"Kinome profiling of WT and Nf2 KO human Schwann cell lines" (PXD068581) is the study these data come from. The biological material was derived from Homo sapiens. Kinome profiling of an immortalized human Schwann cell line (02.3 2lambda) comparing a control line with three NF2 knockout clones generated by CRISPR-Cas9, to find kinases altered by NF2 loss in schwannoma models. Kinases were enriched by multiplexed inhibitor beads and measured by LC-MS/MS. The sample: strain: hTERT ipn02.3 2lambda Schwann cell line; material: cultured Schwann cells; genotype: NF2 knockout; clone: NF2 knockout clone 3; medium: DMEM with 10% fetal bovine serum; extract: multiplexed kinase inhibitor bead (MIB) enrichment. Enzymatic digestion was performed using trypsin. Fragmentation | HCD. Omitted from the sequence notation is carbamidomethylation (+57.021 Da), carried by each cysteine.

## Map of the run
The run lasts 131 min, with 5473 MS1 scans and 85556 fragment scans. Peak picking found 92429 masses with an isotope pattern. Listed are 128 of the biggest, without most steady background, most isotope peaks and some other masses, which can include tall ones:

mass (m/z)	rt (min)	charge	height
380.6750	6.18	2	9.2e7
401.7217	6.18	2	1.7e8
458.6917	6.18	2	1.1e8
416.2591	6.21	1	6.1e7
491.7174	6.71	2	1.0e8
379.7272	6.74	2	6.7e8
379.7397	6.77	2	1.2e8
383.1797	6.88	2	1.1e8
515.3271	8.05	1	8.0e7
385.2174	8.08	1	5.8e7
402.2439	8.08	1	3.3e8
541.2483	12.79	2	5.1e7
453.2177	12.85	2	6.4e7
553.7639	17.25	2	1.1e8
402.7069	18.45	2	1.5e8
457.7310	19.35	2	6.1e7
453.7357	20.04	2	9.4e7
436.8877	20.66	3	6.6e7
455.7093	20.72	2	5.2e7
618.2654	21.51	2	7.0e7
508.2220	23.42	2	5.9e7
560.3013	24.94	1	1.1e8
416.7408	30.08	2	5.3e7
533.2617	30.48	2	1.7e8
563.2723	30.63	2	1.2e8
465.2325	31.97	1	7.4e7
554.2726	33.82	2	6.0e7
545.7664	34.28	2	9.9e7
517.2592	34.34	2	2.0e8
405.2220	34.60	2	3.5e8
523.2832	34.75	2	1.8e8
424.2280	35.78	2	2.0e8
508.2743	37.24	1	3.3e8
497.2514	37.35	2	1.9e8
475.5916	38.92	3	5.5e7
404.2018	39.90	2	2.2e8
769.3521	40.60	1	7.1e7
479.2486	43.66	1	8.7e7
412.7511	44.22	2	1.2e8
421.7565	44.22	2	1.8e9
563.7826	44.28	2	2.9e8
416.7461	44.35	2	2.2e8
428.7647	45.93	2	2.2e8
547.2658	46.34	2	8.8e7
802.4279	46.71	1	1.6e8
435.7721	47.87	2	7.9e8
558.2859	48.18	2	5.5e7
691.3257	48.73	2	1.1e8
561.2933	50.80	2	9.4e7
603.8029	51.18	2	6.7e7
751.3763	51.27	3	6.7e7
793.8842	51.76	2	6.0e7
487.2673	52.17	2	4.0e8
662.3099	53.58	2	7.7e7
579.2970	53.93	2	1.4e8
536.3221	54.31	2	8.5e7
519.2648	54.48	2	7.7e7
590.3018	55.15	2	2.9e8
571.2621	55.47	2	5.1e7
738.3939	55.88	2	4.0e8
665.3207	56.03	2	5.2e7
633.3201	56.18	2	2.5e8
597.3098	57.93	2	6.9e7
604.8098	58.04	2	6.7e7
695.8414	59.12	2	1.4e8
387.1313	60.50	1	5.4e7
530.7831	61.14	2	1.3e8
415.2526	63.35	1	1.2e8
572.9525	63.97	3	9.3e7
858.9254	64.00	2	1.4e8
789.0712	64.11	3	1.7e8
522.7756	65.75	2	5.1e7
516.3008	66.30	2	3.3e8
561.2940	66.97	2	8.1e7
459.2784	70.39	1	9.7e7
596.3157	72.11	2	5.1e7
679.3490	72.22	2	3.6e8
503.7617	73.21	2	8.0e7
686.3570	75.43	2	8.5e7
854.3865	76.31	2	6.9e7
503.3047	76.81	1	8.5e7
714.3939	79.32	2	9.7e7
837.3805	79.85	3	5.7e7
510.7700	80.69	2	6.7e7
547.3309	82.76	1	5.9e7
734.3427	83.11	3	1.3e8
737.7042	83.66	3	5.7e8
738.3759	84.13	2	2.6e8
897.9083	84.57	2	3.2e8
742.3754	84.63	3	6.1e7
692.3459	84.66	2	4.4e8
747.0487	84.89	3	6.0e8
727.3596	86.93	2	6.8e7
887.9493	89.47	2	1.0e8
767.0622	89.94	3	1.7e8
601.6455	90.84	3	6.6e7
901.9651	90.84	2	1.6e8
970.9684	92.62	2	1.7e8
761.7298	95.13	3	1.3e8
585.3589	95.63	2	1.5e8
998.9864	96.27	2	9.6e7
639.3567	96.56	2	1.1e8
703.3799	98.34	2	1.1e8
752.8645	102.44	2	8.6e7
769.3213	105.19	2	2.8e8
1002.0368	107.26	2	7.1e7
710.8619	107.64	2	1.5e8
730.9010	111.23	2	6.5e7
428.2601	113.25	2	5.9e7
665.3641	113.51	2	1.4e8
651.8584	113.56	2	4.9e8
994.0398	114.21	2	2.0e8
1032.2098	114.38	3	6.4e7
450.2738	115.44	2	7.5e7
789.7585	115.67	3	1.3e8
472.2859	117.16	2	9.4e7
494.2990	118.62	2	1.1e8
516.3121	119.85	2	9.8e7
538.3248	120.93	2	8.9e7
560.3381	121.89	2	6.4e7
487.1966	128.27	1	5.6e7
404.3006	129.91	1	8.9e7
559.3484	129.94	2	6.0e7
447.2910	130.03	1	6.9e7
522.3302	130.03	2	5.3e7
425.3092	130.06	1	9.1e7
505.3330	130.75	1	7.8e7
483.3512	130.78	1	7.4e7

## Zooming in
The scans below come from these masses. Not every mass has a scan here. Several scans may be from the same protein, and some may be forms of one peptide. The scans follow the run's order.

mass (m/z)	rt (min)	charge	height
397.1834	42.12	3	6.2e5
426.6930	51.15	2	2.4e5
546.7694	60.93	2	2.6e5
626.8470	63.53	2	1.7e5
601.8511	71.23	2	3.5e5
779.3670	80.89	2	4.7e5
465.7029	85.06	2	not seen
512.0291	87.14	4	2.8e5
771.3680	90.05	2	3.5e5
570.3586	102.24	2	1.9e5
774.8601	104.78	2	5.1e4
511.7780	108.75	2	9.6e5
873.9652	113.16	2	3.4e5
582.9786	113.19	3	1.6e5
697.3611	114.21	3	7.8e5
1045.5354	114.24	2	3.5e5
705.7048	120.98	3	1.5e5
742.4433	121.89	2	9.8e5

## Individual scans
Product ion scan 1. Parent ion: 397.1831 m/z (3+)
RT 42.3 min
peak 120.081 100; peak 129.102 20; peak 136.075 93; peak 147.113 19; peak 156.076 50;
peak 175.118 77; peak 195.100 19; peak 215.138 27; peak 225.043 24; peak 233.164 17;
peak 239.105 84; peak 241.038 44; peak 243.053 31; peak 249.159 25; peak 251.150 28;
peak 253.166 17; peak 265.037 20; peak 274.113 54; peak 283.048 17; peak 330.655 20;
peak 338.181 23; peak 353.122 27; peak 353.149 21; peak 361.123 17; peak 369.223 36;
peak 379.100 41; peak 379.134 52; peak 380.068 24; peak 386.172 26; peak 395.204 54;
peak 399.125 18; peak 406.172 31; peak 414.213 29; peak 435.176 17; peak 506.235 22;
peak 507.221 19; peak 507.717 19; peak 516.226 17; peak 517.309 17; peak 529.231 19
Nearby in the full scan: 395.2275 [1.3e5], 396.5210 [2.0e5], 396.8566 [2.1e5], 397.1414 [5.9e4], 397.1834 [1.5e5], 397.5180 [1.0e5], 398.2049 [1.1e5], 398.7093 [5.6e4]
Labelled peaks: 175.12 is y1; 120.08 is F immonium; 136.08 is Y immonium
Candidate: LSYTCEGGFR
Confidence: tentative

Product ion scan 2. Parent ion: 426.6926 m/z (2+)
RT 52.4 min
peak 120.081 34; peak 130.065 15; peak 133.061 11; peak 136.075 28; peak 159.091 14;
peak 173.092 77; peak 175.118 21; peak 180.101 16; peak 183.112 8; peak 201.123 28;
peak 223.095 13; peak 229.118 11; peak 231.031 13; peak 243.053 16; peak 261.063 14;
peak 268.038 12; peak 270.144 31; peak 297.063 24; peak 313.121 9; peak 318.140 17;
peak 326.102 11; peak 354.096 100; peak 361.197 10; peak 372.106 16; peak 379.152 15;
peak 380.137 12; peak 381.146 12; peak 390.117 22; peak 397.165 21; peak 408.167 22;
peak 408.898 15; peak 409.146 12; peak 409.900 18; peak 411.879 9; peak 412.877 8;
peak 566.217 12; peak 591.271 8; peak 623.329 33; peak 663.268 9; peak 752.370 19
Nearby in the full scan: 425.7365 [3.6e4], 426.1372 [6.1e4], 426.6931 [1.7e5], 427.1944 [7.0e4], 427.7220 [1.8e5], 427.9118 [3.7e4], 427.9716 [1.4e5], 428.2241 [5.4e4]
Labelled peaks: 173.09 is y2; 270.14 is y3; 397.17 is b3; 379.15 is b3-18; 380.14 is b3-17; 566.22 is b4-17; 663.27 is b5-17; 159.09 is W immonium
Candidate: QMHWPPG
Confidence: good

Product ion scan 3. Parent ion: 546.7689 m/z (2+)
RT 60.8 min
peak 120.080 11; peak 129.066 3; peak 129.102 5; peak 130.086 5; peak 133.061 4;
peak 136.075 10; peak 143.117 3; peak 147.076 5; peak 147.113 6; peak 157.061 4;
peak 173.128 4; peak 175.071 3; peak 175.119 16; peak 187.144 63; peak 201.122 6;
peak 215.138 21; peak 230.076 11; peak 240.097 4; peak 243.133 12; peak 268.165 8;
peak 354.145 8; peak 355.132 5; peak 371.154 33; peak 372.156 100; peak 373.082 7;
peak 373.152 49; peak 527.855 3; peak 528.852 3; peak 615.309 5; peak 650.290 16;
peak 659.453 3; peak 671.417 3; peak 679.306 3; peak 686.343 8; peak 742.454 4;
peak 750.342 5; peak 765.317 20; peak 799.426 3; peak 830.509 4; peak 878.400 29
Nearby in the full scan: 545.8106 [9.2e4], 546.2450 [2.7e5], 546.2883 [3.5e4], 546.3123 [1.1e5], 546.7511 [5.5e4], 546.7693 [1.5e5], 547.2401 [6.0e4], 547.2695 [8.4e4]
Labelled peaks: 175.12 is y1; 650.29 is y5; 765.32 is y6; 878.40 is y7; 215.14 is b2; 187.14 is a2
Candidate: TLLDSCLDR
Confidence: firm

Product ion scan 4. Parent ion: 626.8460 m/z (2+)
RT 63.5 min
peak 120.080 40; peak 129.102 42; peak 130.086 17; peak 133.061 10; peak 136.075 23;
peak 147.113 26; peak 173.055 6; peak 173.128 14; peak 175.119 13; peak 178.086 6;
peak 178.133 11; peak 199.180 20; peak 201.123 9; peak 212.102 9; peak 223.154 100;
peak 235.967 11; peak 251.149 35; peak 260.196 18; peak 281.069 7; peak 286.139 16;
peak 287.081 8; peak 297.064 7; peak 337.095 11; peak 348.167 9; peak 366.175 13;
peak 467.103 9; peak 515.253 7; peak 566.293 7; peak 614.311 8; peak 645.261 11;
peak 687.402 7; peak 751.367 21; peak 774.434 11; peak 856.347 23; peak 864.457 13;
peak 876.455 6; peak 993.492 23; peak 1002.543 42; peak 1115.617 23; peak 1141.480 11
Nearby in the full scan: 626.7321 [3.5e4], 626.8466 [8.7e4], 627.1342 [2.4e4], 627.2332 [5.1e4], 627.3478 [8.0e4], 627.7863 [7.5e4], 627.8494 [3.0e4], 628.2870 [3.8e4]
Labelled peaks: 147.11 is y1; 260.20 is y2; 687.40 is y6; 774.43 is y7; 1002.54 is y9; 1115.62 is y10; 251.15 is b2; 366.18 is b3; 566.29 is b5; 751.37 is b7; 864.46 is b8; 993.49 is b9; 129.10 is y1-18; 130.09 is y1-17; 348.17 is b3-18; 223.15 is a2; 173.13 is LS-28 internal; 201.12 is LS internal
Candidate: HIDLSGQLELK
Confidence: firm

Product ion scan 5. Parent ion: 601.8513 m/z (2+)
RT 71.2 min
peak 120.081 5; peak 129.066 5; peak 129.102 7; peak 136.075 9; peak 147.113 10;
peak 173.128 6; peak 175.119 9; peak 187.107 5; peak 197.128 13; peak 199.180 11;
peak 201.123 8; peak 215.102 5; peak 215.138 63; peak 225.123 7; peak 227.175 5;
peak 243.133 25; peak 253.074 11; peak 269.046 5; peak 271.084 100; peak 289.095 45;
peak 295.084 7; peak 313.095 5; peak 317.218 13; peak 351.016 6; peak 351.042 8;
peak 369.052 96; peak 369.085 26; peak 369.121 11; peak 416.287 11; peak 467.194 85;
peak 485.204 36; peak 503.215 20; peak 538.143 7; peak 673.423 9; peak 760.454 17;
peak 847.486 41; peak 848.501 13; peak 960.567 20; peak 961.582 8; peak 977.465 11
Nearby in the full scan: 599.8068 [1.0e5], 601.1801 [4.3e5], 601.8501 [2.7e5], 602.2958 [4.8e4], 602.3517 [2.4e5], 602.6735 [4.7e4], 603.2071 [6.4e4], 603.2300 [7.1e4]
Labelled peaks: 147.11 is y1; 317.22 is y3; 416.29 is y4; 673.42 is y7; 760.45 is y8; 847.49 is y9; 960.57 is y10; 243.13 is b2; 129.10 is y1-18; 225.12 is b2-18; 215.14 is a2
Candidate: EIISSASVVGLK
Confidence: firm

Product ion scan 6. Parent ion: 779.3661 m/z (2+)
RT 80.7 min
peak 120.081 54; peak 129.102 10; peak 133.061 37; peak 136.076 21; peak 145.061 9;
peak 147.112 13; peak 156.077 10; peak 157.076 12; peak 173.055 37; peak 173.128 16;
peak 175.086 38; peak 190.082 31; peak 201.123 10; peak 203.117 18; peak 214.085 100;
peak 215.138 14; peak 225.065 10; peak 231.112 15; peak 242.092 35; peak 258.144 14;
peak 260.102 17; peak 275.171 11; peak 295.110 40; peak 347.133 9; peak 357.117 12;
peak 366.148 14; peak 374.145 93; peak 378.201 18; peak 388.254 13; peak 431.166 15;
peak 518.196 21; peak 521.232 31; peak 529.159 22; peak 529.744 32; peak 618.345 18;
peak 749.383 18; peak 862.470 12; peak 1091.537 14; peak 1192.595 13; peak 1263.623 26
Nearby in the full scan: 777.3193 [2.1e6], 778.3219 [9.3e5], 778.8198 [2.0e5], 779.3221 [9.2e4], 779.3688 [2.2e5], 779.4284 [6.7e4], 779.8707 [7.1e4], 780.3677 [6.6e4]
Labelled peaks: 147.11 is y1; 275.17 is y2; 388.25 is y3; 618.35 is y5; 749.38 is y6; 862.47 is y7; 1091.54 is y9; 1192.60 is y10; 1263.62 is y11; 295.11 is b2; 366.15 is b3; 129.10 is y1-18; 258.14 is y2-17; 231.11 is b2-64; 120.08 is F immonium
Candidate: FM(ox)ATNDLMTELQK
Confidence: firm

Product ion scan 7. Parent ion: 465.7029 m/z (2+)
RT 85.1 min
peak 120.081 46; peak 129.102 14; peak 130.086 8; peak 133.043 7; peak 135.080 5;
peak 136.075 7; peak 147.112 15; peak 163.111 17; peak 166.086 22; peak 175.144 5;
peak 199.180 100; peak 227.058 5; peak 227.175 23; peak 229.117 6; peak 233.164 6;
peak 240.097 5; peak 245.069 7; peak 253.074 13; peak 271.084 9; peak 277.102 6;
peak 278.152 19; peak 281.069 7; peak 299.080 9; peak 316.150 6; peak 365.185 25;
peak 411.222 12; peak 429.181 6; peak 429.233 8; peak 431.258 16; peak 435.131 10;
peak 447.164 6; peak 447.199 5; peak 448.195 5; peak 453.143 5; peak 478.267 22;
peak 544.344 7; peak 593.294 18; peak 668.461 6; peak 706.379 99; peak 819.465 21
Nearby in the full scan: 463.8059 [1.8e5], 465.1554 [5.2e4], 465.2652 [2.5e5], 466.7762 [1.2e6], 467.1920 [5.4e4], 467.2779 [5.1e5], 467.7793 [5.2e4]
Labelled peaks: 166.09 is y1; 365.19 is y3; 478.27 is y4; 453.14 is b3; 435.13 is b3-18; 120.08 is F immonium; 133.04 is C(cam) immonium; 136.08 is Y immonium
Candidate: EYCIQAF
Confidence: good

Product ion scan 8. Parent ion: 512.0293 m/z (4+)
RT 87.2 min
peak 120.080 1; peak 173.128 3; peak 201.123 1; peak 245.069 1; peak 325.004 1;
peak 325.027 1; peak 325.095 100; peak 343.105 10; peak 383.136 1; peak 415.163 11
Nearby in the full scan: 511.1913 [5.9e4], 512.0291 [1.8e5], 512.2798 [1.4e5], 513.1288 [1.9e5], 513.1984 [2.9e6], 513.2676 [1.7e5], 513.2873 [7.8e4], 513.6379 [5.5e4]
Labelled peaks: no ion series assigned
Candidate: unknown

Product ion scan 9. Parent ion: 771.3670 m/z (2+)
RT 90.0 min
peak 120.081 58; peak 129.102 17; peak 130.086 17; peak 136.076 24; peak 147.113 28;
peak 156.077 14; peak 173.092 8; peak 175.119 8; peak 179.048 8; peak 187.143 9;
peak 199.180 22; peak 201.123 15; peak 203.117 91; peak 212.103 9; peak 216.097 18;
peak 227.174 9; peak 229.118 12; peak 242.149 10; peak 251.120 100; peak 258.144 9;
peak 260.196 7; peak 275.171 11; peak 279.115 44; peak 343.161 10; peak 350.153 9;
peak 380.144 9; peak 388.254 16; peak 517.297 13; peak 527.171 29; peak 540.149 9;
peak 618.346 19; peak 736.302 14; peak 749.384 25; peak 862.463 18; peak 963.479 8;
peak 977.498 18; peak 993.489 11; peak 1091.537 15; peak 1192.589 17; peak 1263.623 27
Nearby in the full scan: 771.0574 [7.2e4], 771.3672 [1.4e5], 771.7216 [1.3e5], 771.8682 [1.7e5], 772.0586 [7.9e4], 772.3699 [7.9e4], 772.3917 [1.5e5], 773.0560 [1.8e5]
Against scan 6, this peptide measures about 16.00 Da lighter. Recurring here: that scan's y2, y3, y5, y6, y7, y9, y10 and y11. Moved by the same mass: scan 6's b2 to 279.12, b3 to 350.15.
Labelled peaks: 147.11 is y1; 275.17 is y2; 388.25 is y3; 517.30 is y4; 618.35 is y5; 749.38 is y6; 862.46 is y7; 977.50 is y8; 1091.54 is y9; 1192.59 is y10; 1263.62 is y11; 279.12 is b2; 350.15 is b3; 129.10 is y1-18; 130.09 is y1-17; 258.14 is y2-17; 251.12 is a2; 173.09 is AT internal; 201.12 is DL-28 internal; 216.10 is TN internal; 229.12 is DL internal; 242.15 is LQ internal; 343.16 is NDL internal; 120.08 is F immonium
Candidate: FMATNDLMTELQK
Confidence: firm

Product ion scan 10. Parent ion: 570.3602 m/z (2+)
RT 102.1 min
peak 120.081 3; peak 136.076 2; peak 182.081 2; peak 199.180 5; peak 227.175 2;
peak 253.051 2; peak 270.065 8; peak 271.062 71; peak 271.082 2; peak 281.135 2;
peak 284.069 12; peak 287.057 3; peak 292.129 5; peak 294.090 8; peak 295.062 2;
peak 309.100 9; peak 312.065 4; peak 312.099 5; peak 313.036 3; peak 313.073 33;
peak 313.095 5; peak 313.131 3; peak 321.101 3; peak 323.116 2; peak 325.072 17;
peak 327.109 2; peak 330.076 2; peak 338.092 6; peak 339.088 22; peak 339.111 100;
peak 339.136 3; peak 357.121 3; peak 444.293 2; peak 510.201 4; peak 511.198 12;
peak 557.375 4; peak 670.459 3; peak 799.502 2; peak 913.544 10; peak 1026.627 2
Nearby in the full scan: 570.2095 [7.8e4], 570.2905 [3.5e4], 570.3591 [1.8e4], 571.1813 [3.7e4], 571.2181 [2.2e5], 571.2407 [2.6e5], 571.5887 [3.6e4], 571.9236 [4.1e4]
Labelled peaks: 444.29 is y4; 557.38 is y5; 670.46 is y6; 799.50 is y7; 913.54 is y8; 1026.63 is y9; 227.18 is b2; 199.18 is a2
Candidate: ILNELIGLVR
Confidence: good

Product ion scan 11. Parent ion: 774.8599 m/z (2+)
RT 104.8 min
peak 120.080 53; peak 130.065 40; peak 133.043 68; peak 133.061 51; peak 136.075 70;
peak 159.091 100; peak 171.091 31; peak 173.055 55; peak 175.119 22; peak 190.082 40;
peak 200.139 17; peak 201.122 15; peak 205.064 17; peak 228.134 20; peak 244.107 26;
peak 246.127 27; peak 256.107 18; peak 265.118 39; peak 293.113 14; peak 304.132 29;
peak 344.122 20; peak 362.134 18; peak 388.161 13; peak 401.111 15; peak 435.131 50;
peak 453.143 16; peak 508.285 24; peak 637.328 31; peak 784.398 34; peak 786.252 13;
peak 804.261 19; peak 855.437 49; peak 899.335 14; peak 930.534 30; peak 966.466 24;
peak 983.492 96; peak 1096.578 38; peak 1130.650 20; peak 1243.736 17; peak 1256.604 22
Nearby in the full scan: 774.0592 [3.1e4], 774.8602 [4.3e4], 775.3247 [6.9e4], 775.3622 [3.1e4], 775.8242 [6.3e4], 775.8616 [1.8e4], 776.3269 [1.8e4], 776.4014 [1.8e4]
Relative to scan 7, this peptide measures about 618.31 Da heavier. Shared peaks include that scan's b3. Shifted by that mass: scan 7's y1 to 784.40 (y6 here), y3 to 983.49 (y8 here), y4 to 1096.58 (y9 here).
Labelled peaks: 175.12 is y1; 508.29 is y4; 637.33 is y5; 784.40 is y6; 855.44 is y7; 983.49 is y8; 1096.58 is y9; 1256.60 is y10; 293.11 is b2; 453.14 is b3; 966.47 is y8-17; 435.13 is b3-18; 265.12 is a2; 120.08 is F immonium; 133.04 is C(cam) immonium; 136.08 is Y immonium
Candidate: EYCIQAFESFVR
Confidence: firm

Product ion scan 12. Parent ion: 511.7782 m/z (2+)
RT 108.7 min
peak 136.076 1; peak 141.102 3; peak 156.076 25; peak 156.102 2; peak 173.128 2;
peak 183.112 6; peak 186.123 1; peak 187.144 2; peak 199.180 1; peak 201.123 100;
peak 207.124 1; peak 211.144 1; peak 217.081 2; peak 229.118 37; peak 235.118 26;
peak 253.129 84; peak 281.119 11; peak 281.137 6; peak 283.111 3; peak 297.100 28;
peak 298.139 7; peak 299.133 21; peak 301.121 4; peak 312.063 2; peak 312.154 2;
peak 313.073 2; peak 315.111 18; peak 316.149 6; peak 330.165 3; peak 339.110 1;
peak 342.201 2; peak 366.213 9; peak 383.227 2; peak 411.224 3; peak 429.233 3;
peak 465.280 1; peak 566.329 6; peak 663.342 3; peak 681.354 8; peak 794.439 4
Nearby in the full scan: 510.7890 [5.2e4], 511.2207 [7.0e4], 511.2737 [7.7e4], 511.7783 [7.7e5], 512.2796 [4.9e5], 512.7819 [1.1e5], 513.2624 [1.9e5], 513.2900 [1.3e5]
Labelled peaks: 156.08 is y1; 253.13 is y2; 366.21 is y3; 465.28 is y4; 566.33 is y5; 681.35 is y6; 794.44 is y7; 229.12 is b2; 342.20 is b3; 235.12 is y2-18; 663.34 is y6-18; 201.12 is a2; 211.14 is LP internal; 217.08 is DT internal; 298.14 is DTV-18 internal; 312.15 is LDT-18 internal; 316.15 is DTV internal; 330.17 is LDT internal; 429.23 is LDTV internal
Candidate: DLLDTVLPH
Confidence: firm

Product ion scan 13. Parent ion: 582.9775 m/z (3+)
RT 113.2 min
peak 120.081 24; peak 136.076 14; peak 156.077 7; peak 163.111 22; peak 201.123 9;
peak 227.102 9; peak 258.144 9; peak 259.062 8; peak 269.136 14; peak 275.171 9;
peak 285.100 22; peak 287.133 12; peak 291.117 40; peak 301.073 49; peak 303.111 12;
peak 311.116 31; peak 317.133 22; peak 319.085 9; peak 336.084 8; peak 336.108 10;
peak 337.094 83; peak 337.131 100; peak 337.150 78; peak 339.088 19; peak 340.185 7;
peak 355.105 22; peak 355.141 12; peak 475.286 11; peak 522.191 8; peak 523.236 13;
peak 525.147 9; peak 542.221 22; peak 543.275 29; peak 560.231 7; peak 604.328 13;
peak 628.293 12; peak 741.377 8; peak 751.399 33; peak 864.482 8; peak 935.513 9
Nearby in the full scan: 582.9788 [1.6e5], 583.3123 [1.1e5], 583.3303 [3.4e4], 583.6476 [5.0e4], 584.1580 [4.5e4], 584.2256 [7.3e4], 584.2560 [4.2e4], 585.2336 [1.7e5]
Labelled peaks: 275.17 is y2; 475.29 is y4; 604.33 is y5; 751.40 is y6; 864.48 is y7; 935.51 is y8; 201.12 is b2; 628.29 is b6; 741.38 is b7; 258.14 is y2-17; 120.08 is F immonium
Candidate: ISSNPELAAIFESIQK
Confidence: firm

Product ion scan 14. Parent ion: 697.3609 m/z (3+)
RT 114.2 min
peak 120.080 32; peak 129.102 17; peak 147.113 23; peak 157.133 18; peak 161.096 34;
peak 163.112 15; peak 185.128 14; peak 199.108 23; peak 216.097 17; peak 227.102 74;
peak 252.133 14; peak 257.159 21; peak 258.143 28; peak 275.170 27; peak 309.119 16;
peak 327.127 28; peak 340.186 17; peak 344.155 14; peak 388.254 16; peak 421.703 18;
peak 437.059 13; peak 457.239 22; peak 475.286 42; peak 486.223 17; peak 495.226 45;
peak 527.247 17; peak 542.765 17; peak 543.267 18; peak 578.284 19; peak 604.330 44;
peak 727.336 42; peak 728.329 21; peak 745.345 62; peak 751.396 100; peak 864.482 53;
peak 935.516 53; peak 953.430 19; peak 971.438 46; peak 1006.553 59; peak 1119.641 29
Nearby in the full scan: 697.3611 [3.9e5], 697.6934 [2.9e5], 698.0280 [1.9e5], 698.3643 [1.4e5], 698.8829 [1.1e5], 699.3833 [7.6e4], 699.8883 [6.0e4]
Compared with scan 13, this peptide measures about 343.15 Da heavier. Recurring here: scan 13's y2, y4, y5, y6, y7 and y8. Shifted by that mass: that scan's b6 to 971.44 (b9 here).
Labelled peaks: 147.11 is y1; 275.17 is y2; 388.25 is y3; 475.29 is y4; 604.33 is y5; 751.40 is y6; 864.48 is y7; 935.52 is y8; 1006.55 is y9; 1119.64 is y10; 216.10 is b2; 344.16 is b3; 457.24 is b4; 745.35 is b7; 971.44 is b9; 129.10 is y1-18; 257.16 is y2-18; 258.14 is y2-17; 327.13 is b3-17; 527.25 is b5-17; 727.34 is b7-18; 953.43 is b9-18; 157.13 is LA-28 internal; 185.13 is LA internal; 199.11 is PE-28 internal; 227.10 is PE internal; 340.19 is PEL internal; 120.08 is F immonium
Candidate: QSQISSNPELAAIFESIQK
Confidence: firm

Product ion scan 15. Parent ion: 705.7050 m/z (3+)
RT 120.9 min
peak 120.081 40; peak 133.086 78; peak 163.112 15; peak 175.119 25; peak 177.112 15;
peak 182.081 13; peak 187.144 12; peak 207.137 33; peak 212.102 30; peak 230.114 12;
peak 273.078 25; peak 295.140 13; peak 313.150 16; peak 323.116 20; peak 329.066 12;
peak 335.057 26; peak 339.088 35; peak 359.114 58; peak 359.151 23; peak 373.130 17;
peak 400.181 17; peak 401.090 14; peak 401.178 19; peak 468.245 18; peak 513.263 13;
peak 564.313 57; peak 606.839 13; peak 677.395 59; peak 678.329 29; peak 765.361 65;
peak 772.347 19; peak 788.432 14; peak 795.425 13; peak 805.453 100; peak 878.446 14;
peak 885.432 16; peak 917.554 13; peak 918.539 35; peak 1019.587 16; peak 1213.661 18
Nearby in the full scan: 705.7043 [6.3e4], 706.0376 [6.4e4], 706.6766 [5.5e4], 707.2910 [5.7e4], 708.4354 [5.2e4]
Labelled peaks: 175.12 is y1; 564.31 is y4; 677.40 is y5; 805.45 is y6; 918.54 is y7; 1019.59 is y8; 400.18 is b4; 513.26 is b5; 772.35 is b8; 885.43 is b9; 788.43 is y6-17; 1213.66 is y10-17; 606.84 is y10-18(2+); 212.10 is PN internal; 295.14 is PNT-18 internal; 313.15 is PNT internal; 120.08 is F immonium
Candidate: LGDNLGSDLPNTLQIFLER
Confidence: firm

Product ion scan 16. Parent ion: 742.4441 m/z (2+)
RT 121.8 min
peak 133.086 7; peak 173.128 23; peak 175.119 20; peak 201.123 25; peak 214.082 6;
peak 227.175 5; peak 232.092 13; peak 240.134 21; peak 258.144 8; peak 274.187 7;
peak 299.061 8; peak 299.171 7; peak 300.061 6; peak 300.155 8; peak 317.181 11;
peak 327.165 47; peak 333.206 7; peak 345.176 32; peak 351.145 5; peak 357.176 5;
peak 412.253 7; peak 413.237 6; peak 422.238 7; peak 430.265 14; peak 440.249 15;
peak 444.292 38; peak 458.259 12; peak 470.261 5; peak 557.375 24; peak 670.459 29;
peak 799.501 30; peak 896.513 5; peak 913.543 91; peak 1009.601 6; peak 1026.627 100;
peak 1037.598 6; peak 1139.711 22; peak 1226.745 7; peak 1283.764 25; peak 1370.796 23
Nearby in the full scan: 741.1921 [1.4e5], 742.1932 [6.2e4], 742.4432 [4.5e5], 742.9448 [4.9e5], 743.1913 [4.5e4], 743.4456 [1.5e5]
Relative to scan 10, the neutral mass is about 344.17 Da heavier. Shared peaks include scan 10's y4, y5, y6, y7, y8 and y9.
Labelled peaks: 175.12 is y1; 274.19 is y2; 444.29 is y4; 557.38 is y5; 670.46 is y6; 799.50 is y7; 913.54 is y8; 1026.63 is y9; 1139.71 is y10; 1226.75 is y11; 1283.76 is y12; 1370.80 is y13; 201.12 is b2; 258.14 is b3; 345.18 is b4; 458.26 is b5; 896.51 is y8-17; 1009.60 is y9-17; 240.13 is b3-18; 327.17 is b4-18; 440.25 is b5-18; 173.13 is a2; 317.18 is a4; 430.27 is a5; 214.08 is SGS-18 internal; 227.18 is IL internal; 232.09 is SGS internal; 357.18 is LNE internal; 413.24 is ELIG internal; 470.26 is ILNE internal
Candidate: ISGSILNELIGLVR
Confidence: firm

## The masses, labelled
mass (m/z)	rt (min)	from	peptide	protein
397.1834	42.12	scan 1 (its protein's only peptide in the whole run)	LSYTCEGGFR (only a guess)	CFH, if the peptide is right (rests on one peptide)
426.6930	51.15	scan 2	QMHWPPG	HINT1
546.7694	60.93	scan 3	TLLDSCLDR	CAND1
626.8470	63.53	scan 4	HIDLSGQLELK	CAND1
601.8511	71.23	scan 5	EIISSASVVGLK	CAND1
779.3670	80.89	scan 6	FM(ox)ATNDLMTELQK	CAND1
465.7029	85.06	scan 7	EYCIQAF	CAND1
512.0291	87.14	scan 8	unassigned	-
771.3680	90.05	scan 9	FMATNDLMTELQK	CAND1
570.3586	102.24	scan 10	ILNELIGLVR	CAND1
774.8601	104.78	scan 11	EYCIQAFESFVR	CAND1
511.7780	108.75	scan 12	DLLDTVLPH	CAND1
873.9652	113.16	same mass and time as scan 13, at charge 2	ISSNPELAAIFESIQK	CAND1
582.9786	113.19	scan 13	ISSNPELAAIFESIQK	CAND1
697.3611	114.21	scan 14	QSQISSNPELAAIFESIQK	CAND1
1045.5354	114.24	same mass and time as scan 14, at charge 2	QSQISSNPELAAIFESIQK	CAND1
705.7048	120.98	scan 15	LGDNLGSDLPNTLQIFLER	CAND1
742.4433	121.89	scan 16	ISGSILNELIGLVR	CAND1

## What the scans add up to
- Scans 3, 4, 5, 6, 7, 9, 10, 11, 12, 13, 14, 15 and 16: 12 peptides of Cullin-associated NEDD8-dissociated protein 1 (CAND1, Q86VP6). These scans cover residues 24-36, 273-284, 600-618, 730-743, 848-858, 915-926, 1043-1051, 1091-1099 and 1199-1217 of its 1230 residues.